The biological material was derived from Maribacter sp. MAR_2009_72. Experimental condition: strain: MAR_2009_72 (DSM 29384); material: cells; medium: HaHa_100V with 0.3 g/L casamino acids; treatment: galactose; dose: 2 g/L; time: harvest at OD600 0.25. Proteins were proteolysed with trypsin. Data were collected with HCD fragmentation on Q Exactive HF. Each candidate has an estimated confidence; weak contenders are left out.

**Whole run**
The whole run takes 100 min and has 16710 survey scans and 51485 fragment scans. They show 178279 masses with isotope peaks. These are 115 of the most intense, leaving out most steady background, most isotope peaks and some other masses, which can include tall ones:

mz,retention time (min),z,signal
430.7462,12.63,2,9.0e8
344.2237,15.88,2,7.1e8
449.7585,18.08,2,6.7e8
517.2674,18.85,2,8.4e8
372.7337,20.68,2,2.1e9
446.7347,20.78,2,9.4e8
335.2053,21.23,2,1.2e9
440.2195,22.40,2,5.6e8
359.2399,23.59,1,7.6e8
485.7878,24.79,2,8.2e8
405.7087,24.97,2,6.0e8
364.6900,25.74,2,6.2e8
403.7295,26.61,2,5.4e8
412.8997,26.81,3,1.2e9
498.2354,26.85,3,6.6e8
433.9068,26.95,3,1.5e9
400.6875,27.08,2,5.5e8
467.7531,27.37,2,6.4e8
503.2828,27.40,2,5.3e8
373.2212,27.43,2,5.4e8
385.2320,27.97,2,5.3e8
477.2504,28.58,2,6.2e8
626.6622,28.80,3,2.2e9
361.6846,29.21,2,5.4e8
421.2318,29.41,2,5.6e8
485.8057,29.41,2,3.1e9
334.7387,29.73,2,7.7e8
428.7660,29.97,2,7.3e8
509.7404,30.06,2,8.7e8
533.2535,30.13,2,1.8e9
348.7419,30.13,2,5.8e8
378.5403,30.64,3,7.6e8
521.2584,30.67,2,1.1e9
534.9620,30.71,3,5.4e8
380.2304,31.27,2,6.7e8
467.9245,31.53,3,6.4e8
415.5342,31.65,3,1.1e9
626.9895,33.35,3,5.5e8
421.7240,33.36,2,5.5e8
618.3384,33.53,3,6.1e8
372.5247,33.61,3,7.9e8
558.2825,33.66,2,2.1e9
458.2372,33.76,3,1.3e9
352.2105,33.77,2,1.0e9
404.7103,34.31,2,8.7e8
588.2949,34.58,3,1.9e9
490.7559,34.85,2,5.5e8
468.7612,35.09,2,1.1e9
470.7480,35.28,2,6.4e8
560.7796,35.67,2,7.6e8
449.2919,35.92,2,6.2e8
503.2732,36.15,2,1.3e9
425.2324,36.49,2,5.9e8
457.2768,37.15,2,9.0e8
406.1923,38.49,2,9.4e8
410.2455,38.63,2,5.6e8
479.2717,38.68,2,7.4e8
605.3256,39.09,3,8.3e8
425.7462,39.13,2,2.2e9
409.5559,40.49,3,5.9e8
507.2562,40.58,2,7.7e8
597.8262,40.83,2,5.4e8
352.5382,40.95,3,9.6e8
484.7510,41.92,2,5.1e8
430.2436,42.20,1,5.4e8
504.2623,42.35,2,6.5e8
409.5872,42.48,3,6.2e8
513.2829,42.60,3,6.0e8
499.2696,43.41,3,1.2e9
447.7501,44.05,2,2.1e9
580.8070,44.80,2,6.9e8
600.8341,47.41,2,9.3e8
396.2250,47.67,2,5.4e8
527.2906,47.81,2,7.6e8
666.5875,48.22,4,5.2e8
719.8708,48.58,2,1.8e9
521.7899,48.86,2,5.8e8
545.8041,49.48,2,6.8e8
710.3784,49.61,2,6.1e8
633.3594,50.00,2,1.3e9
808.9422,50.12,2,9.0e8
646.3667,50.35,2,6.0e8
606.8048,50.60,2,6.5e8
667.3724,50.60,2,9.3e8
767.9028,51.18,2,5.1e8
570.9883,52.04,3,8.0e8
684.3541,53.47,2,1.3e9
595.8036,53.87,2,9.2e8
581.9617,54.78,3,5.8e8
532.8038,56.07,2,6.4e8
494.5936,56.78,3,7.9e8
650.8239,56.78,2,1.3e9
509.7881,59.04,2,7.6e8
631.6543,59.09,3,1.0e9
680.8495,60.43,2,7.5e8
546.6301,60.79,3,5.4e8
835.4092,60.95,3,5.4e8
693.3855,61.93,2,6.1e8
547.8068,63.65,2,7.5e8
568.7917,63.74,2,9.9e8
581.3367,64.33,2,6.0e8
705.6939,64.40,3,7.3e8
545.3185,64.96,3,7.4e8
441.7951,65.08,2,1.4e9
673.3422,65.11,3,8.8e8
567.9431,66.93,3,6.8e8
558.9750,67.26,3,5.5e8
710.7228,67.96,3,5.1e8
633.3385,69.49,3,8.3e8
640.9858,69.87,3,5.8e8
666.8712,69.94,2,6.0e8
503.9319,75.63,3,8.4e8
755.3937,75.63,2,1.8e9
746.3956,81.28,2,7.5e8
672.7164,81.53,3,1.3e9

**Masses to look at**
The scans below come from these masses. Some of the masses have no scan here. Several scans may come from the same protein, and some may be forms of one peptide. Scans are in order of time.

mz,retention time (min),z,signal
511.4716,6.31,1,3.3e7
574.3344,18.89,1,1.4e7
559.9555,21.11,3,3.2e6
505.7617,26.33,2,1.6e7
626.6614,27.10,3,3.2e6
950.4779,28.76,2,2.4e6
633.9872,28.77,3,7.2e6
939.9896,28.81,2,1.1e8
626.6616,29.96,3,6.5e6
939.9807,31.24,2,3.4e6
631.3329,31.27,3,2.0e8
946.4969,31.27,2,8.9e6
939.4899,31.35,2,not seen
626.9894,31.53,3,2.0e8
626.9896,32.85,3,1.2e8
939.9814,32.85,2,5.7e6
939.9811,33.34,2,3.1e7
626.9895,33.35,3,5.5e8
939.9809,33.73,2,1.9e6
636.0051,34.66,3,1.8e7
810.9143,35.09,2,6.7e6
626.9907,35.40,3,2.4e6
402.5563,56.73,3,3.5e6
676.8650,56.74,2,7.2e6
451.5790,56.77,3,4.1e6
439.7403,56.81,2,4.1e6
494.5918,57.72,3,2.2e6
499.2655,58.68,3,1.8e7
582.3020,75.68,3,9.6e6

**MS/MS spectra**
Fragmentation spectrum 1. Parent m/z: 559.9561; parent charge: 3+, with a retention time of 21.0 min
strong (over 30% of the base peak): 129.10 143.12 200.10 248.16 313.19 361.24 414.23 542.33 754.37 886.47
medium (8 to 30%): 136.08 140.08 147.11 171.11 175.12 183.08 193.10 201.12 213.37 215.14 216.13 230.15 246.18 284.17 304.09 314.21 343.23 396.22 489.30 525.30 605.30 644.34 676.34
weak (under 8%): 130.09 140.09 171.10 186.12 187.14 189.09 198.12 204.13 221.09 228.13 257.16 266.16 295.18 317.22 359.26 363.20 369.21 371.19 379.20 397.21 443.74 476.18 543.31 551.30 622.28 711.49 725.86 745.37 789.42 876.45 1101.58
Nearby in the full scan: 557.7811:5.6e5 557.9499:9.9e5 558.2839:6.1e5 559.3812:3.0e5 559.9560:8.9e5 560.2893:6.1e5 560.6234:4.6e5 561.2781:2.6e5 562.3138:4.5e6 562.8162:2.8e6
Explained peaks: 136.08 -> Y immonium; 143.12 -> a2; 171.11 -> b2; 175.12 -> y1; 228.13 -> b3; 313.19 -> int SKP; 443.74 -> y8^2+; 551.30 -> y10^2+; 605.30 -> y5; 644.34 -> y12^2+; 676.34 -> y6; 725.86 -> y13^2+; 745.37 -> y14-H2O^2+; 754.37 -> y14^2+; 789.42 -> y7; 886.47 -> y8; 1101.58 -> y10
First choice: AVGYGESKPIATNNTR 99%
Source protein: Outer membrane protein OmpA (SAMN05192545_3571, A0ABY0UYE1, Maribacter dokdonensis)

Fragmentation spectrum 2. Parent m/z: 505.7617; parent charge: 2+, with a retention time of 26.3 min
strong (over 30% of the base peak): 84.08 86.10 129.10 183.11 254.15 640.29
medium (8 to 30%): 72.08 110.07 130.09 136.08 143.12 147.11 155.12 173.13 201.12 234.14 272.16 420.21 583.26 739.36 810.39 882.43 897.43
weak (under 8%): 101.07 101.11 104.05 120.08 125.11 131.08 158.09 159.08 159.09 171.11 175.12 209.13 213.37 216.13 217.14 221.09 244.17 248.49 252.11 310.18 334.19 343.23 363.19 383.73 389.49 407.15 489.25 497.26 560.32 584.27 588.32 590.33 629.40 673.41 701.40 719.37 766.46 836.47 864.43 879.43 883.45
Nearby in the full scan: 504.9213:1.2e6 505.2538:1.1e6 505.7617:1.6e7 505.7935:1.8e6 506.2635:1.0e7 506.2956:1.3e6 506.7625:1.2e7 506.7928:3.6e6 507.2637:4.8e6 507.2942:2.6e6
Explained peaks: 72.08 -> V immonium; 84.08 -> K-NH3 immonium; 86.10 -> L/I immonium; 101.11 -> K immonium; 129.10 -> y1-H2O; 130.09 -> y1-NH3; 131.08 -> int SA-CO; 136.08 -> Y immonium; 143.12 -> int AV-CO; 147.11 -> y1; 159.08 -> int SA; 171.11 -> int AV; 173.13 -> a2; 183.11 -> b2-H2O; 201.12 -> b2; 216.13 -> y2-H2O; 221.09 -> int GY; 234.14 -> y2; 244.17 -> a3; 254.15 -> b3-H2O; 272.16 -> b3; 363.19 -> y3; 407.15 -> int GYGE; 420.21 -> y4; 583.26 -> y5; 640.29 -> y6; 739.36 -> y7; 810.39 -> y8; 879.43 -> y9-H2O; 897.43 -> y9
First choice: LSAVGYGESK 99%
Source protein: Outer membrane protein OmpA (SAMN05192545_3571, A0ABY0UYE1, Maribacter dokdonensis)

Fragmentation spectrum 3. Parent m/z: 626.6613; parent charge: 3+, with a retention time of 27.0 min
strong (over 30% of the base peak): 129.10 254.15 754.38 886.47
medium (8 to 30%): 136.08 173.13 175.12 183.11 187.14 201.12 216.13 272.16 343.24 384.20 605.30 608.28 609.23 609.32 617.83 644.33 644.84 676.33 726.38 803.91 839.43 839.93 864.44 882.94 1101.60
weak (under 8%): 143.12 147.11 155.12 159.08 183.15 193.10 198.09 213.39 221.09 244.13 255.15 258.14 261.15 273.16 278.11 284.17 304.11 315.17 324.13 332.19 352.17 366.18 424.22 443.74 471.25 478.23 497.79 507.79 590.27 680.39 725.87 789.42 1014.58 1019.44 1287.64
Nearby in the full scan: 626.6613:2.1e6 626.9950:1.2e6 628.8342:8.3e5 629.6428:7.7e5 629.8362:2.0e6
Relative to scan 1, the neutral mass is about 200.12 Da heavier. Recurring here: that scan's y6, y7, y8, y8^2+, y10, y12^2+, y13^2+ and y14^2+.
Explained peaks: 136.08 -> Y immonium; 159.08 -> int SA; 173.13 -> a2; 175.12 -> y1; 183.11 -> b2-H2O; 193.10 -> int GY-CO; 201.12 -> b2; 216.13 -> int SK; 221.09 -> int GY; 254.15 -> b3-H2O; 258.14 -> int SAV; 272.16 -> b3; 278.11 -> int GYG; 315.17 -> int SAVG; 443.74 -> y8^2+; 507.79 -> y9^2+; 605.30 -> y5; 644.33 -> y12^2+; 644.84 -> y12^2+ 13C; 676.33 -> y6; 725.87 -> y13^2+; 726.38 -> y13^2+ 13C; 754.38 -> y14^2+; 789.42 -> y7; 803.91 -> y15^2+; 839.43 -> y16^2+; 839.93 -> y16^2+ 13C; 882.94 -> y17^2+; 886.47 -> y8; 1014.58 -> y9; 1101.60 -> y10
First choice: LSAVGYGESKPIATNNTR 99%
Source protein: Outer membrane protein OmpA (SAMN05192545_3571, A0ABY0UYE1, Maribacter dokdonensis)

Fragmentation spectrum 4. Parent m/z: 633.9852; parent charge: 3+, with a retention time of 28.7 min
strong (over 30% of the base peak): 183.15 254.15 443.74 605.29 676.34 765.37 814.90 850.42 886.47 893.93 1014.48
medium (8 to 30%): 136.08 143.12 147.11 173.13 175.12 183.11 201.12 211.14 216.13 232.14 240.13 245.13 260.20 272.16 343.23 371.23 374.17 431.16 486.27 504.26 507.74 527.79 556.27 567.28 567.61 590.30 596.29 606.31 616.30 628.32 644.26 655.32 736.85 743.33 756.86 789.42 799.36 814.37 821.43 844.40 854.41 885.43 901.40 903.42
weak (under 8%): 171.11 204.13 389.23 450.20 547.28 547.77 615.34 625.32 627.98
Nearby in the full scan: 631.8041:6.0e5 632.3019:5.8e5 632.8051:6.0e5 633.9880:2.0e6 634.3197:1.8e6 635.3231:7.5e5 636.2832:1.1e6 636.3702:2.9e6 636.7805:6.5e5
Relative to scan 3, this peptide measures about 21.97 Da heavier. The peaks in common include scan 3's b2, b3, y1, y5, y6, y7, y8 and y8^2+. Shifted by that mass, divided by the ion's charge: that scan's y12^2+ to 655.32, y13^2+ to 736.85, y14^2+ to 765.37, y15^2+ to 814.90, y16^2+ to 850.42.
Explained peaks: 136.08 -> Y immonium; 143.12 -> int AV-CO; 171.11 -> int AV; 173.13 -> a2; 175.12 -> y1; 183.11 -> b2-H2O; 183.15 -> int PI-CO; 201.12 -> b2; 211.14 -> int PI; 216.13 -> int SK; 254.15 -> b3-H2O; 272.16 -> b3; 343.23 -> a4; 371.23 -> b4; 443.74 -> y8^2+; 504.26 -> y4; 507.74 -> b10^2+; 547.28 -> b11-H2O^2+; 547.77 -> b11-NH3^2+; 556.27 -> b11^2+; 567.28 -> y16^3+; 596.29 -> y17^3+; 605.29 -> y5; 627.98 -> prec-H2O^3+; 628.32 -> prec-NH3^3+; 655.32 -> y12^2+; 676.34 -> y6; 736.85 -> y13^2+; 756.86 -> y14-NH3^2+; 765.37 -> y14^2+; 789.42 -> y7; 799.36 -> b8; 814.90 -> y15^2+; 850.42 -> y16^2+; 854.41 -> b17-H2O^2+; 885.43 -> y17-NH3^2+; 886.47 -> y8; 893.93 -> y17^2+; 1014.48 -> b10
First choice: LSAVGYGESKPIATNNTR, carrying a sodium ion in place of a proton (+21.982 Da) at an undetermined site 90%
Source protein: Outer membrane protein OmpA (SAMN05192545_3571, A0ABY0UYE1, Maribacter dokdonensis)

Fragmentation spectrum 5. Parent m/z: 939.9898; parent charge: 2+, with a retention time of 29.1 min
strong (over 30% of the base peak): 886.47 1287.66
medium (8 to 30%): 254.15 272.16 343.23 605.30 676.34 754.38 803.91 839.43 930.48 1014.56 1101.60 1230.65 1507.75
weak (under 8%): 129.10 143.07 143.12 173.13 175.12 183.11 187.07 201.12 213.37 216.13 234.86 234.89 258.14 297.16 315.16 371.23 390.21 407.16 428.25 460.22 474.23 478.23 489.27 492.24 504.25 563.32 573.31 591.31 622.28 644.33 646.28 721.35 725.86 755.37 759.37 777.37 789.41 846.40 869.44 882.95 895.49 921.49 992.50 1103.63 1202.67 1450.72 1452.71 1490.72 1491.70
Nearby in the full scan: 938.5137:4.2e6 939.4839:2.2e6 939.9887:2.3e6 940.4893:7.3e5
Explained peaks: 173.13 -> a2; 175.12 -> y1; 183.11 -> b2-H2O; 187.07 -> int GE; 201.12 -> b2; 216.13 -> int SK; 254.15 -> b3-H2O; 258.14 -> int SAV; 272.16 -> b3; 315.16 -> int SAVG; 343.23 -> a4; 371.23 -> b4; 390.21 -> y3; 407.16 -> int GYGE; 428.25 -> b5; 504.25 -> y4; 573.31 -> b6-H2O; 591.31 -> b6; 605.30 -> y5; 644.33 -> y12^2+; 676.34 -> y6; 725.86 -> y13^2+; 754.38 -> y14^2+; 759.37 -> b8-H2O; 777.37 -> b8; 789.41 -> y7; 803.91 -> y15^2+; 839.43 -> y16^2+; 846.40 -> b9-H2O; 869.44 -> y8-NH3; 882.95 -> y17^2+; 886.47 -> y8; 930.48 -> prec-H2O^2+; 992.50 -> b10; 1014.56 -> y9; 1101.60 -> y10; 1230.65 -> y11; 1287.66 -> y12; 1450.72 -> y13; 1490.72 -> y14-NH3; 1507.75 -> y14
First choice: LSAVGYGESKPIATNNTR at M+1 99%
Source protein: Outer membrane protein OmpA (SAMN05192545_3571, A0ABY0UYE1, Maribacter dokdonensis)

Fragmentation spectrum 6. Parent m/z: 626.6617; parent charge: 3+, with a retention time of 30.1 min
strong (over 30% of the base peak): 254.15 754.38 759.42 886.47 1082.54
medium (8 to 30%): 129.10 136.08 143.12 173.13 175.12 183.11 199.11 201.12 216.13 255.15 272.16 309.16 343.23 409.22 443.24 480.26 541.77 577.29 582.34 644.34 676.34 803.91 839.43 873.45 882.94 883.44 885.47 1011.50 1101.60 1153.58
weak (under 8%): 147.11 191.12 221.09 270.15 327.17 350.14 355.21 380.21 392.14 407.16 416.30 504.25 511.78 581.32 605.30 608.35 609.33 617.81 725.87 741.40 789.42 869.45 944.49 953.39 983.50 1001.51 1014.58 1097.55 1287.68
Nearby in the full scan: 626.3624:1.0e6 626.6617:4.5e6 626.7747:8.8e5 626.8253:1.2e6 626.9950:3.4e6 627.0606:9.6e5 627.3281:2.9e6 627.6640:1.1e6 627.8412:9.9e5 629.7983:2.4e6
The same precursor as scan 3, but 3 min later. The peaks in common include scan 3's y9, y10, y12^2+, y13^2+, y14^2+, y15^2+, y16^2+ and y17^2+.
Explained peaks: 136.08 -> Y immonium; 173.13 -> a2; 175.12 -> y1; 183.11 -> b2-H2O; 201.12 -> b2; 216.13 -> int SK; 221.09 -> int GY; 254.15 -> b3-H2O; 272.16 -> b3; 407.16 -> int GYGE; 504.25 -> y4; 605.30 -> y5; 644.34 -> y12^2+; 676.34 -> y6; 725.87 -> y13^2+; 754.38 -> y14^2+; 789.42 -> y7; 803.91 -> y15^2+; 839.43 -> y16^2+; 869.45 -> y8-NH3; 882.94 -> y17^2+; 883.44 -> y17^2+ 13C; 886.47 -> y8; 1014.58 -> y9; 1101.60 -> y10
First choice: LSAVGYGESKPIATNNTR 99%
Source protein: Outer membrane protein OmpA (SAMN05192545_3571, A0ABY0UYE1, Maribacter dokdonensis)

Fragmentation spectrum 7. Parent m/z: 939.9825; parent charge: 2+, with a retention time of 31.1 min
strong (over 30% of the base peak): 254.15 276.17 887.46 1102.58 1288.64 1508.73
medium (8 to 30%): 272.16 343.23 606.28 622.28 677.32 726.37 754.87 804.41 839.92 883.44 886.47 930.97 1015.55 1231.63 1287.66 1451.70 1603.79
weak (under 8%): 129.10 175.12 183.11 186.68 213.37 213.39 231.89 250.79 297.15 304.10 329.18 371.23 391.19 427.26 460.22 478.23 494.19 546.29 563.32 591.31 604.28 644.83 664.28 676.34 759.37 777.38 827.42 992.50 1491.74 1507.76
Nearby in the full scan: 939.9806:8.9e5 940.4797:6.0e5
Compared with scan 6, this peptide measures about 0.99 Da heavier. Recurring here: that scan's b3 and y1. Shifted by that mass: that scan's y5 to 606.28, y6 to 677.32, y8 to 887.46, y9 to 1015.55, y10 to 1102.58.
Explained peaks: 175.12 -> y1; 183.11 -> b2-H2O; 254.15 -> b3-H2O; 272.16 -> b3; 276.17 -> y2; 343.23 -> a4; 371.23 -> b4; 391.19 -> y3; 563.32 -> a6; 591.31 -> b6; 606.28 -> y5; 644.83 -> y12^2+; 677.32 -> y6; 726.37 -> y13^2+; 754.87 -> y14^2+; 759.37 -> b8-H2O; 777.38 -> b8; 804.41 -> y15^2+; 839.92 -> y16^2+; 883.44 -> y17^2+; 887.46 -> y8; 930.97 -> prec-H2O^2+; 992.50 -> b10; 1015.55 -> y9; 1102.58 -> y10; 1231.63 -> y11; 1288.64 -> y12; 1451.70 -> y13; 1508.73 -> y14; 1603.79 -> b16
First choice: LSAVGYGESKPIATNN(deam)TR 99%
Source protein: Outer membrane protein OmpA (SAMN05192545_3571, A0ABY0UYE1, Maribacter dokdonensis)

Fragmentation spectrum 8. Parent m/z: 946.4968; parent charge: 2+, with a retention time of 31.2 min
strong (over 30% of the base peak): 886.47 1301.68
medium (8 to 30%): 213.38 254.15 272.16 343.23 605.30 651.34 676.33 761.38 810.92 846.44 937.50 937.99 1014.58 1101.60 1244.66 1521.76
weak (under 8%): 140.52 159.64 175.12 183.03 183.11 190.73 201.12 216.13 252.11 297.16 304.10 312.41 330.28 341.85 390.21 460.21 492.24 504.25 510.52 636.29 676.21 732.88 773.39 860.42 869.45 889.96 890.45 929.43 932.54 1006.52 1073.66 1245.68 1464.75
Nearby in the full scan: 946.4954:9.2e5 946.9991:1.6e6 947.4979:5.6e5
Against scan 6, this peptide measures about 14.02 Da heavier. Recurring here: scan 6's b3, y1, y4, y5, y6, y8, y9 and y10. Shifted by that mass, divided by the ion's charge: scan 6's y12^2+ to 651.34, y13^2+ to 732.88, y14^2+ to 761.38, y15^2+ to 810.92, y16^2+ to 846.44.
Explained peaks: 175.12 -> y1; 183.11 -> b2-H2O; 201.12 -> b2; 216.13 -> int SK; 254.15 -> b3-H2O; 272.16 -> b3; 390.21 -> y3; 504.25 -> y4; 605.30 -> y5; 651.34 -> y12^2+; 676.33 -> y6; 732.88 -> y13^2+; 761.38 -> y14^2+; 773.39 -> b8-H2O; 810.92 -> y15^2+; 846.44 -> y16^2+; 860.42 -> b9-H2O; 869.45 -> y8-NH3; 886.47 -> y8; 889.96 -> y17^2+; 937.50 -> prec-H2O^2+; 937.99 -> prec-NH3^2+; 1006.52 -> b10; 1014.58 -> y9; 1101.60 -> y10; 1244.66 -> y11; 1301.68 -> y12; 1464.75 -> y13; 1521.76 -> y14
First choice: LSAVGYGE(me)SKPIATNNTR 90%
Source protein: Outer membrane protein OmpA (SAMN05192545_3571, A0ABY0UYE1, Maribacter dokdonensis)

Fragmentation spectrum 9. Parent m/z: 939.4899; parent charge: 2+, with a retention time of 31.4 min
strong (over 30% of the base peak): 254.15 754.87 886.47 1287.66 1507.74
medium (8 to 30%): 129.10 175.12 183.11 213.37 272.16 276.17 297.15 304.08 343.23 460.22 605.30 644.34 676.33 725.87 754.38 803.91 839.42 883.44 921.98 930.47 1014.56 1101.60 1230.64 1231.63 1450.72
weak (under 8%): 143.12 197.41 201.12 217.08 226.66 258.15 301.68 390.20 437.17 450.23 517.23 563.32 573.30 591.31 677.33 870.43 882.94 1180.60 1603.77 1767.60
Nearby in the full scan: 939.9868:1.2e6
The same neutral mass as scan 6, at another charge. The peaks in common include that scan's y9, y10, y12^2+, y13^2+, y14^2+, y15^2+, y16^2+ and y17^2+.
Explained peaks: 175.12 -> y1; 183.11 -> b2-H2O; 201.12 -> b2; 217.08 -> int ES; 254.15 -> b3-H2O; 258.15 -> int SAV; 272.16 -> b3; 276.17 -> y2; 390.20 -> y3; 437.17 -> int YGES; 573.30 -> b6-H2O; 591.31 -> b6; 605.30 -> y5; 644.34 -> y12^2+; 676.33 -> y6; 725.87 -> y13^2+; 754.38 -> y14^2+; 803.91 -> y15^2+; 839.42 -> y16^2+; 882.94 -> y17^2+; 883.44 -> y17^2+ 13C; 886.47 -> y8; 930.47 -> prec-H2O^2+; 1014.56 -> y9; 1101.60 -> y10; 1230.64 -> y11; 1287.66 -> y12; 1450.72 -> y13; 1507.74 -> y14
First choice: LSAVGYGESKPIATNNTR 99%
Source protein: Outer membrane protein OmpA (SAMN05192545_3571, A0ABY0UYE1, Maribacter dokdonensis)

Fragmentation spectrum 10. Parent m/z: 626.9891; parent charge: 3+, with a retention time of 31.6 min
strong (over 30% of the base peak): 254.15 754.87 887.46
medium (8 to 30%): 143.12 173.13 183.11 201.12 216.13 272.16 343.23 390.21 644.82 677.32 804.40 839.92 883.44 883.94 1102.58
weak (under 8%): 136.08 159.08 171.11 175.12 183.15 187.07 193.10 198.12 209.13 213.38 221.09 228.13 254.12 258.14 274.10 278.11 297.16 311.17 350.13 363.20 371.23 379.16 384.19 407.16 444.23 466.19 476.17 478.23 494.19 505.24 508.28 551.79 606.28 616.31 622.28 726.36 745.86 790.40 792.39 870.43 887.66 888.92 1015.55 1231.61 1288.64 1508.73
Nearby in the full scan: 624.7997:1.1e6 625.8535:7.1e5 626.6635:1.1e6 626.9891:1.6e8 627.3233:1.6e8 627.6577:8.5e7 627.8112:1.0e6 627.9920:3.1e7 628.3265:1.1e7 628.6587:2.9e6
The same neutral mass as scan 7, at another charge and at about the same time. A modification may sit on another residue here, which would move the fragments between the two sites. Shared peaks include that scan's y12, y12^2+, y13^2+, y14, y14^2+, y15^2+, y16^2+ and y17^2+.
Explained peaks: 136.08 -> Y immonium; 143.12 -> int AV-CO; 159.08 -> int SA; 171.11 -> int AV; 173.13 -> a2; 175.12 -> y1; 183.11 -> b2-H2O; 187.07 -> int GE; 193.10 -> int GY-CO; 198.12 -> int SK-H2O; 201.12 -> b2; 216.13 -> int SK; 221.09 -> int GY; 228.13 -> int AVG; 254.15 -> b3-H2O; 258.14 -> int SAV; 272.16 -> b3; 274.10 -> int GES; 278.11 -> int GYG; 343.23 -> a4; 350.13 -> int YGE; 371.23 -> b4; 390.21 -> y3; 407.16 -> int GYGE; 444.23 -> y8^2+; 505.24 -> y4; 508.28 -> y9^2+; 551.79 -> y10^2+; 606.28 -> y5; 616.31 -> y11^2+; 644.82 -> y12^2+; 677.32 -> y6; 726.36 -> y13^2+; 745.86 -> y14-H2O^2+; 754.87 -> y14^2+; 790.40 -> y7; 804.40 -> y15^2+; 839.92 -> y16^2+; 870.43 -> y8-NH3; 883.44 -> y17^2+; 883.94 -> y17^2+ 13C; 887.46 -> y8; 1015.55 -> y9; 1102.58 -> y10; 1288.64 -> y12; 1508.73 -> y14
First choice: LSAVGYGESKPIATN(deam)NTR 98%
Source protein: Outer membrane protein OmpA (SAMN05192545_3571, A0ABY0UYE1, Maribacter dokdonensis)

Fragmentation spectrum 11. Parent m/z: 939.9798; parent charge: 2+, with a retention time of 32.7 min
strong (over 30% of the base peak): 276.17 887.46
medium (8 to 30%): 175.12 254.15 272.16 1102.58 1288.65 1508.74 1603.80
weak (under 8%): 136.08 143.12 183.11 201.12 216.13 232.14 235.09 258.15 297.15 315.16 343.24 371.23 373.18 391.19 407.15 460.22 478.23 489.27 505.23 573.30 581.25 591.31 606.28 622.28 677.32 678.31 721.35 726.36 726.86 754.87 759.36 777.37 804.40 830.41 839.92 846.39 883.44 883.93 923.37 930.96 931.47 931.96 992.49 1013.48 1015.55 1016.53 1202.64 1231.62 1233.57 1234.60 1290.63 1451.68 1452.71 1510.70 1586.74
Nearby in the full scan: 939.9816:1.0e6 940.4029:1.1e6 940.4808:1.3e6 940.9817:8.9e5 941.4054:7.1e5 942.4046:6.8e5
The same neutral mass as scan 10, at another charge. A modification may sit on another residue here, which would move the fragments between the two sites. Shared peaks include that scan's y10, y12, y13^2+, y14, y14^2+, y15^2+, y16^2+ and y17^2+.
Explained peaks: 136.08 -> Y immonium; 175.12 -> y1; 183.11 -> b2-H2O; 201.12 -> b2; 216.13 -> int SK; 254.15 -> b3-H2O; 272.16 -> b3; 276.17 -> y2; 315.16 -> int SAVG; 343.24 -> a4; 371.23 -> b4; 373.18 -> y3-H2O; 391.19 -> y3; 407.15 -> int GYGE; 505.23 -> y4; 573.30 -> b6-H2O; 591.31 -> b6; 606.28 -> y5; 677.32 -> y6; 726.36 -> y13^2+; 726.86 -> y13^2+ 13C; 754.87 -> y14^2+; 759.36 -> b8-H2O; 777.37 -> b8; 804.40 -> y15^2+; 839.92 -> y16^2+; 846.39 -> b9-H2O; 883.44 -> y17^2+; 887.46 -> y8; 930.96 -> prec-H2O^2+; 931.47 -> prec-NH3^2+; 992.49 -> b10; 1015.55 -> y9; 1102.58 -> y10; 1202.64 -> b12; 1231.62 -> y11; 1288.65 -> y12; 1451.68 -> y13; 1508.74 -> y14; 1586.74 -> b16-NH3; 1603.80 -> b16
First choice: LSAVGYGESKPIATNN(deam)TR 99%
Source protein: Outer membrane protein OmpA (SAMN05192545_3571, A0ABY0UYE1, Maribacter dokdonensis)

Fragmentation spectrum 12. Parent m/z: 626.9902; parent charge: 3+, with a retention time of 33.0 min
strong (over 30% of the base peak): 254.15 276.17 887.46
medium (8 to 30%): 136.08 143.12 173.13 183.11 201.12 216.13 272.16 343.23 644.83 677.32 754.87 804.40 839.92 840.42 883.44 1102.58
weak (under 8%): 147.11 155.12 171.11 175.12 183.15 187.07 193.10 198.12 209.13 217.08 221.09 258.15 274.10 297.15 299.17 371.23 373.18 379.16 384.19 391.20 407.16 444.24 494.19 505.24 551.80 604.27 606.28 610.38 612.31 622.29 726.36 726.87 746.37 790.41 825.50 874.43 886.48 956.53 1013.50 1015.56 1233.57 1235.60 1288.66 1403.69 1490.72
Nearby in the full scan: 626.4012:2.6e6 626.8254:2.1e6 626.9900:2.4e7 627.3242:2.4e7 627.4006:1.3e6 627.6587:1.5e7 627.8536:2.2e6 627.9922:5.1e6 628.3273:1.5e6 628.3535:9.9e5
Same neutral mass as scan 7, in a different charge state, but 2 min later. The peaks in common include that scan's y10, y12, y12^2+, y13^2+, y14^2+, y15^2+, y16^2+ and y17^2+.
Explained peaks: 136.08 -> Y immonium; 143.12 -> int AV-CO; 171.11 -> int AV; 173.13 -> a2; 175.12 -> y1; 183.11 -> b2-H2O; 187.07 -> int GE; 193.10 -> int GY-CO; 198.12 -> int SK-H2O; 201.12 -> b2; 216.13 -> int SK; 217.08 -> int ES; 221.09 -> int GY; 254.15 -> b3-H2O; 258.15 -> int SAV; 272.16 -> b3; 274.10 -> int GES; 276.17 -> y2; 343.23 -> a4; 371.23 -> b4; 373.18 -> y3-H2O; 391.20 -> y3; 407.16 -> int GYGE; 444.24 -> y8^2+; 505.24 -> y4; 551.80 -> y10^2+; 606.28 -> y5; 644.83 -> y12^2+; 677.32 -> y6; 726.36 -> y13^2+; 754.87 -> y14^2+; 790.41 -> y7; 804.40 -> y15^2+; 839.92 -> y16^2+; 840.42 -> y16^2+ 13C; 874.43 -> y17-H2O^2+; 883.44 -> y17^2+; 887.46 -> y8; 1015.56 -> y9; 1102.58 -> y10; 1288.66 -> y12; 1490.72 -> y14-H2O
First choice: LSAVGYGESKPIATNN(deam)TR 98%
Source protein: Outer membrane protein OmpA (SAMN05192545_3571, A0ABY0UYE1, Maribacter dokdonensis)

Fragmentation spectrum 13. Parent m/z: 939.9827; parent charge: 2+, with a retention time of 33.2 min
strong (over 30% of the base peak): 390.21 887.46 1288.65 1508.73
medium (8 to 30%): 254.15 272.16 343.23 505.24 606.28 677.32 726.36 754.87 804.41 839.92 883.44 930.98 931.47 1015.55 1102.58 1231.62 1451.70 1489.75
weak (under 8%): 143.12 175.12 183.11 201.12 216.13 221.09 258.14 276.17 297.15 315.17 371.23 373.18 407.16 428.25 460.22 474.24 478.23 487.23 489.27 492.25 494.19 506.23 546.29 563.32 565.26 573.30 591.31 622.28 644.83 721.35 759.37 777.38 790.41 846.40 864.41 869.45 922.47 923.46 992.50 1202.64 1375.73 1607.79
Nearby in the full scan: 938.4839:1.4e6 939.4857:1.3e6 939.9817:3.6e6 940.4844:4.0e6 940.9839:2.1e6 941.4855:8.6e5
The same precursor as scan 7, but 2 min later. A modification may sit on another residue here, which would move the fragments between the two sites. The peaks in common include that scan's y12^2+, y13, y13^2+, y14, y14^2+, y15^2+, y16^2+ and y17^2+.
Explained peaks: 175.12 -> y1; 183.11 -> b2-H2O; 201.12 -> b2; 216.13 -> int SK; 221.09 -> int GY; 254.15 -> b3-H2O; 258.14 -> int SAV; 272.16 -> b3; 276.17 -> y2; 315.17 -> int SAVG; 343.23 -> a4; 371.23 -> b4; 373.18 -> y3-NH3; 390.21 -> y3; 407.16 -> int GYGE; 428.25 -> b5; 487.23 -> y4-H2O; 505.24 -> y4; 563.32 -> a6; 573.30 -> b6-H2O; 591.31 -> b6; 606.28 -> y5; 644.83 -> y12^2+; 677.32 -> y6; 726.36 -> y13^2+; 754.87 -> y14^2+; 759.37 -> b8-H2O; 777.38 -> b8; 790.41 -> y7; 804.41 -> y15^2+; 839.92 -> y16^2+; 846.40 -> b9-H2O; 864.41 -> b9; 869.45 -> y8-H2O; 883.44 -> y17^2+; 887.46 -> y8; 930.98 -> prec-H2O^2+; 931.47 -> prec-NH3^2+; 992.50 -> b10; 1015.55 -> y9; 1102.58 -> y10; 1202.64 -> b12; 1231.62 -> y11; 1288.65 -> y12; 1451.70 -> y13; 1489.75 -> b15; 1508.73 -> y14; 1607.79 -> y15
First choice: LSAVGYGESKPIATN(deam)NTR 99%
Source protein: Outer membrane protein OmpA (SAMN05192545_3571, A0ABY0UYE1, Maribacter dokdonensis)

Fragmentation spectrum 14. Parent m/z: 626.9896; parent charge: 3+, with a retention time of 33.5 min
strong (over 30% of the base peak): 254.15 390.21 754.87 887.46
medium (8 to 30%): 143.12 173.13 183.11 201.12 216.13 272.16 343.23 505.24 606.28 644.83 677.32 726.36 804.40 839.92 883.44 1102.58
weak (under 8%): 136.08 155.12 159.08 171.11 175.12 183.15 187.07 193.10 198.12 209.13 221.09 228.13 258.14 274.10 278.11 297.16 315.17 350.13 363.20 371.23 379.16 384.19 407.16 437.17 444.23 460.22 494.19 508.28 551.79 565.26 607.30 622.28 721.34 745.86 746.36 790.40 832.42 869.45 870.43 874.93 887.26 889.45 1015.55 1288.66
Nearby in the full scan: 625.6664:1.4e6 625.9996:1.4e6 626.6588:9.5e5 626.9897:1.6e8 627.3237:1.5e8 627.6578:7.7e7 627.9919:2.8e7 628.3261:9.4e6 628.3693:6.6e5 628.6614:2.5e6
The same precursor as scan 10, but 2 min later. The peaks in common include scan 10's y10^2+, y12, y12^2+, y13^2+, y14^2+, y15^2+, y16^2+ and y17^2+.
Explained peaks: 136.08 -> Y immonium; 143.12 -> int AV-CO; 159.08 -> int SA; 171.11 -> int AV; 173.13 -> a2; 175.12 -> y1; 183.11 -> b2-H2O; 187.07 -> int GE; 193.10 -> int GY-CO; 198.12 -> int SK-H2O; 201.12 -> b2; 216.13 -> int SK; 221.09 -> int GY; 228.13 -> int AVG; 254.15 -> b3-H2O; 258.14 -> int SAV; 272.16 -> b3; 274.10 -> int GES; 278.11 -> int GYG; 315.17 -> int SAVG; 343.23 -> a4; 350.13 -> int YGE; 371.23 -> b4; 390.21 -> y3; 407.16 -> int GYGE; 437.17 -> int YGES; 444.23 -> y8^2+; 505.24 -> y4; 508.28 -> y9^2+; 551.79 -> y10^2+; 606.28 -> y5; 644.83 -> y12^2+; 677.32 -> y6; 726.36 -> y13^2+; 745.86 -> y14-H2O^2+; 746.36 -> y14-NH3^2+; 754.87 -> y14^2+; 790.40 -> y7; 804.40 -> y15^2+; 839.92 -> y16^2+; 869.45 -> y8-H2O; 870.43 -> y8-NH3; 874.93 -> y17-NH3^2+; 883.44 -> y17^2+; 887.46 -> y8; 1015.55 -> y9; 1102.58 -> y10; 1288.66 -> y12
First choice: LSAVGYGESKPIATN(deam)NTR 98%
Source protein: Outer membrane protein OmpA (SAMN05192545_3571, A0ABY0UYE1, Maribacter dokdonensis)

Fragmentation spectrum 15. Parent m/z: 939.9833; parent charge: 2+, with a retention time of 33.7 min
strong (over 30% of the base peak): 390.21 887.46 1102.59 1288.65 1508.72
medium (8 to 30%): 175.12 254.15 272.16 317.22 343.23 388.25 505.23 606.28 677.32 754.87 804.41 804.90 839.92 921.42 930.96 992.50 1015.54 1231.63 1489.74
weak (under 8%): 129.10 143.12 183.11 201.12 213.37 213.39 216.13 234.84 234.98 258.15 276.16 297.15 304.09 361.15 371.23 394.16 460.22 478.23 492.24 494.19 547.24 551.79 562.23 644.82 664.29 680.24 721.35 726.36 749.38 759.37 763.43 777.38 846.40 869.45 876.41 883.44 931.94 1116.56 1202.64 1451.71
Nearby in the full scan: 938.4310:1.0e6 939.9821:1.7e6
The same precursor as scan 13. Recurring here: that scan's y12^2+, y13, y13^2+, y14, y14^2+, y15^2+, y16^2+ and y17^2+.
Explained peaks: 175.12 -> y1; 183.11 -> b2-H2O; 201.12 -> b2; 216.13 -> int SK; 254.15 -> b3-H2O; 258.15 -> int SAV; 272.16 -> b3; 276.16 -> y2; 343.23 -> a4; 371.23 -> b4; 390.21 -> y3; 505.23 -> y4; 551.79 -> y10^2+; 606.28 -> y5; 644.82 -> y12^2+; 677.32 -> y6; 726.36 -> y13^2+; 749.38 -> a8; 754.87 -> y14^2+; 759.37 -> b8-H2O; 777.38 -> b8; 804.41 -> y15^2+; 839.92 -> y16^2+; 846.40 -> b9-H2O; 869.45 -> y8-H2O; 883.44 -> y17^2+; 887.46 -> y8; 930.96 -> prec-H2O^2+; 992.50 -> b10; 1015.54 -> y9; 1102.59 -> y10; 1202.64 -> b12; 1231.63 -> y11; 1288.65 -> y12; 1451.71 -> y13; 1489.74 -> b15; 1508.72 -> y14
First choice: LSAVGYGESKPIATN(deam)NTR 99%
Source protein: Outer membrane protein OmpA (SAMN05192545_3571, A0ABY0UYE1, Maribacter dokdonensis)

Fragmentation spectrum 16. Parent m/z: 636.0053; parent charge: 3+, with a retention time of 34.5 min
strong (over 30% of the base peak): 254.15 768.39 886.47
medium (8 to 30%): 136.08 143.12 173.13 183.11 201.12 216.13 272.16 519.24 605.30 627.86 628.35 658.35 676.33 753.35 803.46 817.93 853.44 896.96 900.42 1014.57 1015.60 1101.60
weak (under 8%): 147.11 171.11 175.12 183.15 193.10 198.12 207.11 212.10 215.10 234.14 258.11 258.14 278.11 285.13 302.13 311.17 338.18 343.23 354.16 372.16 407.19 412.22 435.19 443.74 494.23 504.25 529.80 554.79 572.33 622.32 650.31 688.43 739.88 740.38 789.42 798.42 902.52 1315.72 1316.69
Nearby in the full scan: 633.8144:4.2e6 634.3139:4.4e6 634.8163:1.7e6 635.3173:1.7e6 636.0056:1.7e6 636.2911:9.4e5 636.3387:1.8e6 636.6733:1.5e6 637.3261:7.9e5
Explained peaks: none
First choice: unidentified

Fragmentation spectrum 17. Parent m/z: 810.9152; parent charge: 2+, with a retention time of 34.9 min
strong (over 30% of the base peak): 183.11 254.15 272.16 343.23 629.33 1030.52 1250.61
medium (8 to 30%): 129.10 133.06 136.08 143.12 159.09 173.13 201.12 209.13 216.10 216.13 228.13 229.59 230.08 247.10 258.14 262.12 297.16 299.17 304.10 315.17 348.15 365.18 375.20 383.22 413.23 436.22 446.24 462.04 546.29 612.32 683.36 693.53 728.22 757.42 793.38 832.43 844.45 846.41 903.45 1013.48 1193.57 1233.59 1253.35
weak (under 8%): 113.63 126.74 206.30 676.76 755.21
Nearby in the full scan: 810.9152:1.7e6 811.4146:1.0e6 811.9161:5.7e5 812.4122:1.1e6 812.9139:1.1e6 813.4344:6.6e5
Relative to scan 3, the neutral mass is about 257.15 Da lighter. Recurring here: that scan's b2 and b3. Moved by the same mass: that scan's y5 to 348.15 (y3 here), y8 to 629.33 (y6 here), y9 to 757.42 (y7 here), y10 to 844.45 (y8 here).
Explained peaks: 133.06 -> y1; 136.08 -> Y immonium; 173.13 -> a2; 183.11 -> b2-H2O; 201.12 -> b2; 216.10 -> int TN; 216.13 -> int SK; 228.13 -> int AVG; 230.08 -> y2-NH3; 247.10 -> y2; 254.15 -> b3-H2O; 258.14 -> int SAV; 272.16 -> b3; 348.15 -> y3; 629.33 -> y6; 757.42 -> y7; 844.45 -> y8; 846.41 -> b9-H2O; 1013.48 -> y10-NH3; 1030.52 -> y10; 1193.57 -> y11; 1233.59 -> y12-NH3; 1250.61 -> y12
First choice: LSAVGYGESKPIATNN 99%
Source protein: Outer membrane protein OmpA (SAMN05192545_3571, A0ABY0UYE1, Maribacter dokdonensis)

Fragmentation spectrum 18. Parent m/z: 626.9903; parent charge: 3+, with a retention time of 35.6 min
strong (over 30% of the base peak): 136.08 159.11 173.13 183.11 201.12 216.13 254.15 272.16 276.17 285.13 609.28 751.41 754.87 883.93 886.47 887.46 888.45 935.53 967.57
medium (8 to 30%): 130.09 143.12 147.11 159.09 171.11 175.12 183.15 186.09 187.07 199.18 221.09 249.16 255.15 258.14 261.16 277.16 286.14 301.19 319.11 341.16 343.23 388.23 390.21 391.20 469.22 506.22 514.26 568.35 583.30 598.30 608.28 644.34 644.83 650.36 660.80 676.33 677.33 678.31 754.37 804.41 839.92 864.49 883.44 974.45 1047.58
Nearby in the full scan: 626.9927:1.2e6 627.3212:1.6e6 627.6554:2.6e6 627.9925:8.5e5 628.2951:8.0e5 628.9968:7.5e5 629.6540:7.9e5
The same precursor as scan 12, but 3 min later. Recurring here: scan 12's y3, y6, y8, y12^2+, y14^2+, y15^2+, y16^2+ and y17^2+.
Explained peaks: 136.08 -> Y immonium; 143.12 -> int AV-CO; 171.11 -> int AV; 173.13 -> a2; 175.12 -> y1; 183.11 -> b2-H2O; 187.07 -> int GE; 201.12 -> b2; 216.13 -> int SK; 221.09 -> int GY; 254.15 -> b3-H2O; 258.14 -> int SAV; 272.16 -> b3; 276.17 -> y2; 391.20 -> y3; 644.83 -> y12^2+; 677.33 -> y6; 754.87 -> y14^2+; 804.41 -> y15^2+; 839.92 -> y16^2+; 883.44 -> y17^2+; 887.46 -> y8
First choice: LSAVGYGESKPIATNN(deam)TR 85% / LSAVGYGESKPIATN(deam)NTR 10%
The peaks do not settle the modification site.
Source protein: Outer membrane protein OmpA (SAMN05192545_3571, A0ABY0UYE1, Maribacter dokdonensis)

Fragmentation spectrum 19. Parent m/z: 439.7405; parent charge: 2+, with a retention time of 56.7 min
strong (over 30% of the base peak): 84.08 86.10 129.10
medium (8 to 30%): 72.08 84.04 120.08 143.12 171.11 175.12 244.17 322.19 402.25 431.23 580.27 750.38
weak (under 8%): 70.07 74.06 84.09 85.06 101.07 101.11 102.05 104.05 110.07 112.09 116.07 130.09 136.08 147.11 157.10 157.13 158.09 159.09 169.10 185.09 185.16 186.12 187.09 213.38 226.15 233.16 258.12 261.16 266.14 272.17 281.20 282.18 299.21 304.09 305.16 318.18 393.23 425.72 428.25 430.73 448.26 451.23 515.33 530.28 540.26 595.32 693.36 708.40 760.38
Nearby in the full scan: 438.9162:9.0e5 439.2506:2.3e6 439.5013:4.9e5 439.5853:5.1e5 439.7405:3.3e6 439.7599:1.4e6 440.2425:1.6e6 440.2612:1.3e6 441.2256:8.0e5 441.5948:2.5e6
Explained peaks: 84.04 -> E-H2O immonium; 84.08 -> K-NH3 immonium; 86.10 -> L/I immonium; 101.11 -> a1; 102.05 -> E immonium; 112.09 -> R-NH3 immonium; 120.08 -> F immonium; 158.09 -> y1-NH3; 169.10 -> b2-NH3; 175.12 -> y1; 186.12 -> b2; 281.20 -> b3-H2O; 282.18 -> b3-NH3; 299.21 -> b3; 305.16 -> y2-NH3; 322.19 -> y2; 428.25 -> b4; 430.73 -> prec-H2O^2+; 431.23 -> prec-NH3^2+; 451.23 -> y3; 540.26 -> b5-NH3; 580.27 -> y4; 693.36 -> y5; 750.38 -> y6
First choice: KGIEEFR 99%
Source protein: Outer membrane protein OmpA (SAMN05192545_3571, A0ABY0UYE1, Maribacter dokdonensis)

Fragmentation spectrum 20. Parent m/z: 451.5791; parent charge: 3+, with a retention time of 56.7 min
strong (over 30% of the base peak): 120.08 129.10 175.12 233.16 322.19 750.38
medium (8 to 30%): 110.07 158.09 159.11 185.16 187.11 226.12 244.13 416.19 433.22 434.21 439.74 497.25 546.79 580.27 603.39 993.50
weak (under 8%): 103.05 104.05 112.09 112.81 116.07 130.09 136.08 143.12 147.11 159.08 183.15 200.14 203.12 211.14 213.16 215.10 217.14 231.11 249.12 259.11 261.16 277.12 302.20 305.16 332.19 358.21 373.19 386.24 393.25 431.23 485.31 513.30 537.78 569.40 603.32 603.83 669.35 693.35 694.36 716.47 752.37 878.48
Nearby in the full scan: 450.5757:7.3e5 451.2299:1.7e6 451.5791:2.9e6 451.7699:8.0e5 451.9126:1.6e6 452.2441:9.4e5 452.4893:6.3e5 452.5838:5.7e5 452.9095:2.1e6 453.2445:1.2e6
Compared with scan 19, the neutral mass is about 474.25 Da heavier. Shared peaks include scan 19's y1, y2, y4, y5 and y6.
Explained peaks: 112.09 -> R-NH3 immonium; 120.08 -> F immonium; 158.09 -> y1-NH3; 175.12 -> y1; 185.16 -> int LV-CO; 187.11 -> int VD-CO; 213.16 -> int LV; 215.10 -> int VD; 226.12 -> y3^2+; 233.16 -> a2; 244.13 -> int DK; 249.12 -> int EF-CO; 259.11 -> int EF-H2O; 261.16 -> b2; 277.12 -> int EF; 305.16 -> y2-NH3; 322.19 -> y2; 431.23 -> y7-NH3^2+; 433.22 -> y3-H2O; 434.21 -> y3-NH3; 439.74 -> y7^2+; 497.25 -> y8^2+; 537.78 -> y9-H2O^2+; 546.79 -> y9^2+; 580.27 -> y4; 603.32 -> y10^2+; 603.83 -> y10^2+ 13C; 693.35 -> y5; 750.38 -> y6; 878.48 -> y7; 993.50 -> y8
First choice: FLVDKGIEEFR 99%
Source protein: Outer membrane protein OmpA (SAMN05192545_3571, A0ABY0UYE1, Maribacter dokdonensis)

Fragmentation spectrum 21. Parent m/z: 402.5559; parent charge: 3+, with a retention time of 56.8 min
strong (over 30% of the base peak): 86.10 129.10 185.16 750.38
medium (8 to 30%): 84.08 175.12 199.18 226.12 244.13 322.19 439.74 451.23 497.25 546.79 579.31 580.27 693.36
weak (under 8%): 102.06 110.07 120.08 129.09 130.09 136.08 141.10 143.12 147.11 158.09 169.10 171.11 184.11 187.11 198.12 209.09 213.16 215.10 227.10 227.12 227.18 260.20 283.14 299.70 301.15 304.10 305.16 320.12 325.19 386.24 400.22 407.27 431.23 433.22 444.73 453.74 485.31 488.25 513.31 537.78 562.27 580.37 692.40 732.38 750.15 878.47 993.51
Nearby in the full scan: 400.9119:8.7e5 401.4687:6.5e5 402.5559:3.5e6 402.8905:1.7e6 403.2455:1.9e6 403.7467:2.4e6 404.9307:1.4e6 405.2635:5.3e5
Relative to scan 20, this peptide measures about 147.07 Da lighter. Recurring here: that scan's y3^2+, y4, y5, y6, y7, y7^2+, y8^2+ and y9^2+.
Explained peaks: 84.08 -> K-NH3 immonium; 86.10 -> L/I immonium; 102.06 -> E immonium; 120.08 -> F immonium; 143.12 -> int GI-CO; 158.09 -> y1-NH3; 171.11 -> int GI; 175.12 -> y1; 185.16 -> a2; 187.11 -> int VD-CO; 213.16 -> b2; 215.10 -> int VD; 226.12 -> y3^2+; 244.13 -> int DK; 301.15 -> int DKG; 305.16 -> y2-NH3; 322.19 -> y2; 400.22 -> int VDKG; 431.23 -> y7-NH3^2+; 433.22 -> y3-H2O; 439.74 -> y7^2+; 451.23 -> y3; 485.31 -> a5; 488.25 -> y8-H2O^2+; 497.25 -> y8^2+; 513.31 -> b5; 537.78 -> y9-H2O^2+; 546.79 -> y9^2+; 562.27 -> y4-H2O; 580.27 -> y4; 693.36 -> y5; 750.38 -> y6; 878.47 -> y7
First choice: LVDKGIEEFR 99%
Source protein: Outer membrane protein OmpA (SAMN05192545_3571, A0ABY0UYE1, Maribacter dokdonensis)

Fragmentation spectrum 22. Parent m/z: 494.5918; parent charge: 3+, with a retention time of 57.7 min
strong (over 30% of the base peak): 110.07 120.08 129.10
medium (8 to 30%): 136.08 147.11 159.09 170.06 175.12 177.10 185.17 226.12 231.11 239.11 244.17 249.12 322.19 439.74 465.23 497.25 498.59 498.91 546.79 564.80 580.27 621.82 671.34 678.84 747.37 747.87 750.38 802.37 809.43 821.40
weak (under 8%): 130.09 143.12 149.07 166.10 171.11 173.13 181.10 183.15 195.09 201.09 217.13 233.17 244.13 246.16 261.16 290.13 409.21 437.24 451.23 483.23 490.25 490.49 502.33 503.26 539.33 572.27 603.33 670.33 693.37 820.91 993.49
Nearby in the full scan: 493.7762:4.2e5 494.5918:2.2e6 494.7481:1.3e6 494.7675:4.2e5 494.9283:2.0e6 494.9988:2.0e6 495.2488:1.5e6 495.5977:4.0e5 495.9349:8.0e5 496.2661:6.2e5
Compared with scan 20, this peptide measures about 129.04 Da heavier. Recurring here: scan 20's y3^2+, y4, y6, y7^2+, y8, y8^2+, y9^2+ and y10^2+.
Explained peaks: 120.08 -> F immonium; 175.12 -> y1; 226.12 -> y3^2+; 249.12 -> a2; 322.19 -> y2; 439.74 -> y7^2+; 451.23 -> y3; 497.25 -> y8^2+; 546.79 -> y9^2+; 580.27 -> y4; 603.33 -> y10^2+; 750.38 -> y6; 993.49 -> y8
First choice: EFLVDKGIEEFR 99%
Source protein: Outer membrane protein OmpA (SAMN05192545_3571, A0ABY0UYE1, Maribacter dokdonensis)

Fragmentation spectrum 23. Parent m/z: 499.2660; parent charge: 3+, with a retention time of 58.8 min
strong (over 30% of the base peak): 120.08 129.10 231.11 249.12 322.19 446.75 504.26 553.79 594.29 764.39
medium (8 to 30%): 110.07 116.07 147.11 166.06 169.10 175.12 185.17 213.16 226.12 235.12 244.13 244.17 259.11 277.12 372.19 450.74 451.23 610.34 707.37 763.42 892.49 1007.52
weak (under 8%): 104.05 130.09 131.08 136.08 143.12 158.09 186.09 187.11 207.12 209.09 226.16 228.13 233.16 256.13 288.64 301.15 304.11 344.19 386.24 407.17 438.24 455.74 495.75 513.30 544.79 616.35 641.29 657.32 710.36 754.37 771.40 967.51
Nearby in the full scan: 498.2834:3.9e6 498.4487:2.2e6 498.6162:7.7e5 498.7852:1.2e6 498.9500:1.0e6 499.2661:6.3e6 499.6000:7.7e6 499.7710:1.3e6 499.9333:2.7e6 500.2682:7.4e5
Against scan 22, the neutral mass is about 14.02 Da heavier. The peaks in common include that scan's y1, y2, y3 and y3^2+. Moved by the same mass, divided by the ion's charge: scan 22's y4 to 594.29, y6 to 764.39, y7^2+ to 446.75, y8 to 1007.52, y8^2+ to 504.26.
Explained peaks: 120.08 -> F immonium; 158.09 -> y1-NH3; 175.12 -> y1; 185.17 -> int LV-CO; 213.16 -> int LV; 226.12 -> y3^2+; 244.13 -> int DK; 249.12 -> a2; 259.11 -> b2-H2O; 277.12 -> b2; 288.64 -> y4-H2O^2+; 301.15 -> int DKG; 322.19 -> y2; 372.19 -> b3-H2O; 438.24 -> y7-NH3^2+; 446.75 -> y7^2+; 451.23 -> y3; 495.75 -> y8-NH3^2+; 504.26 -> y8^2+; 544.79 -> y9-H2O^2+; 553.79 -> y9^2+; 594.29 -> y4; 610.34 -> y10^2+; 707.37 -> y5; 764.39 -> y6; 771.40 -> b7-H2O; 892.49 -> y7; 1007.52 -> y8
First choice: EFLVDKGIE(me)EFR 90%
Source protein: Outer membrane protein OmpA (SAMN05192545_3571, A0ABY0UYE1, Maribacter dokdonensis)

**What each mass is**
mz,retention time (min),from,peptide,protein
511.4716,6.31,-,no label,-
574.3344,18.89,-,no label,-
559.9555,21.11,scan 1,AVGYGESKPIATNNTR,Outer membrane protein OmpA (A0ABY0UYE1)
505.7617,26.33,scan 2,LSAVGYGESK,Outer membrane protein OmpA (A0ABY0UYE1)
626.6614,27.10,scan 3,LSAVGYGESKPIATNNTR,Outer membrane protein OmpA (A0ABY0UYE1)
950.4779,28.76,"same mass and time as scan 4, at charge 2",LSAVGYGESKPIATNNTR + a sodium ion in place of a proton (+21.982 Da) (site open),Outer membrane protein OmpA (A0ABY0UYE1)
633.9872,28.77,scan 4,LSAVGYGESKPIATNNTR with a sodium ion in place of a proton (+21.982 Da); the site is not settled,Outer membrane protein OmpA (A0ABY0UYE1)
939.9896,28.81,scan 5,LSAVGYGESKPIATNNTR at M+1,Outer membrane protein OmpA (A0ABY0UYE1)
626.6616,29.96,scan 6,LSAVGYGESKPIATNNTR,Outer membrane protein OmpA (A0ABY0UYE1)
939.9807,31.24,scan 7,LSAVGYGESKPIATNN(deam)TR,Outer membrane protein OmpA (A0ABY0UYE1)
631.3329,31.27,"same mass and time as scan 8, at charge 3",LSAVGYGE(me)SKPIATNNTR,Outer membrane protein OmpA (A0ABY0UYE1)
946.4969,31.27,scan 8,LSAVGYGE(me)SKPIATNNTR,Outer membrane protein OmpA (A0ABY0UYE1)
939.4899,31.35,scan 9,LSAVGYGESKPIATNNTR,Outer membrane protein OmpA (A0ABY0UYE1)
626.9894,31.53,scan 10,LSAVGYGESKPIATN(deam)NTR,Outer membrane protein OmpA (A0ABY0UYE1)
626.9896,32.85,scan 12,LSAVGYGESKPIATNN(deam)TR,Outer membrane protein OmpA (A0ABY0UYE1)
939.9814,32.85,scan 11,LSAVGYGESKPIATNN(deam)TR,Outer membrane protein OmpA (A0ABY0UYE1)
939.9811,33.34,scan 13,LSAVGYGESKPIATN(deam)NTR,Outer membrane protein OmpA (A0ABY0UYE1)
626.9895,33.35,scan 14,LSAVGYGESKPIATN(deam)NTR,Outer membrane protein OmpA (A0ABY0UYE1)
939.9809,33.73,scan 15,LSAVGYGESKPIATN(deam)NTR,Outer membrane protein OmpA (A0ABY0UYE1)
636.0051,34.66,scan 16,no label,-
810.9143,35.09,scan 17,LSAVGYGESKPIATNN,Outer membrane protein OmpA (A0ABY0UYE1)
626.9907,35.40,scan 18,LSAVGYGESKPIATNN(deam)TR (site uncertain),Outer membrane protein OmpA (A0ABY0UYE1)
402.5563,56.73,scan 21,LVDKGIEEFR,Outer membrane protein OmpA (A0ABY0UYE1)
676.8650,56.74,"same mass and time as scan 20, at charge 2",FLVDKGIEEFR,Outer membrane protein OmpA (A0ABY0UYE1)
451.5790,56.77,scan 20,FLVDKGIEEFR,Outer membrane protein OmpA (A0ABY0UYE1)
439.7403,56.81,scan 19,KGIEEFR,Outer membrane protein OmpA (A0ABY0UYE1)
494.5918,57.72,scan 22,EFLVDKGIEEFR,Outer membrane protein OmpA (A0ABY0UYE1)
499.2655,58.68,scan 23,EFLVDKGIE(me)EFR,Outer membrane protein OmpA (A0ABY0UYE1)
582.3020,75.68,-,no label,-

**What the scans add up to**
- Scans 1, 2, 3, 4, 5, 6, 7, 8, 9, 10, 11, 12, 13, 14, 15, 17, 18, 19, 20, 21, 22 and 23: 8 peptides of Outer membrane protein OmpA (SAMN05192545_3571, A0ABY0UYE1, Maribacter dokdonensis). These scans cover residues 403-432 of its 447 residues.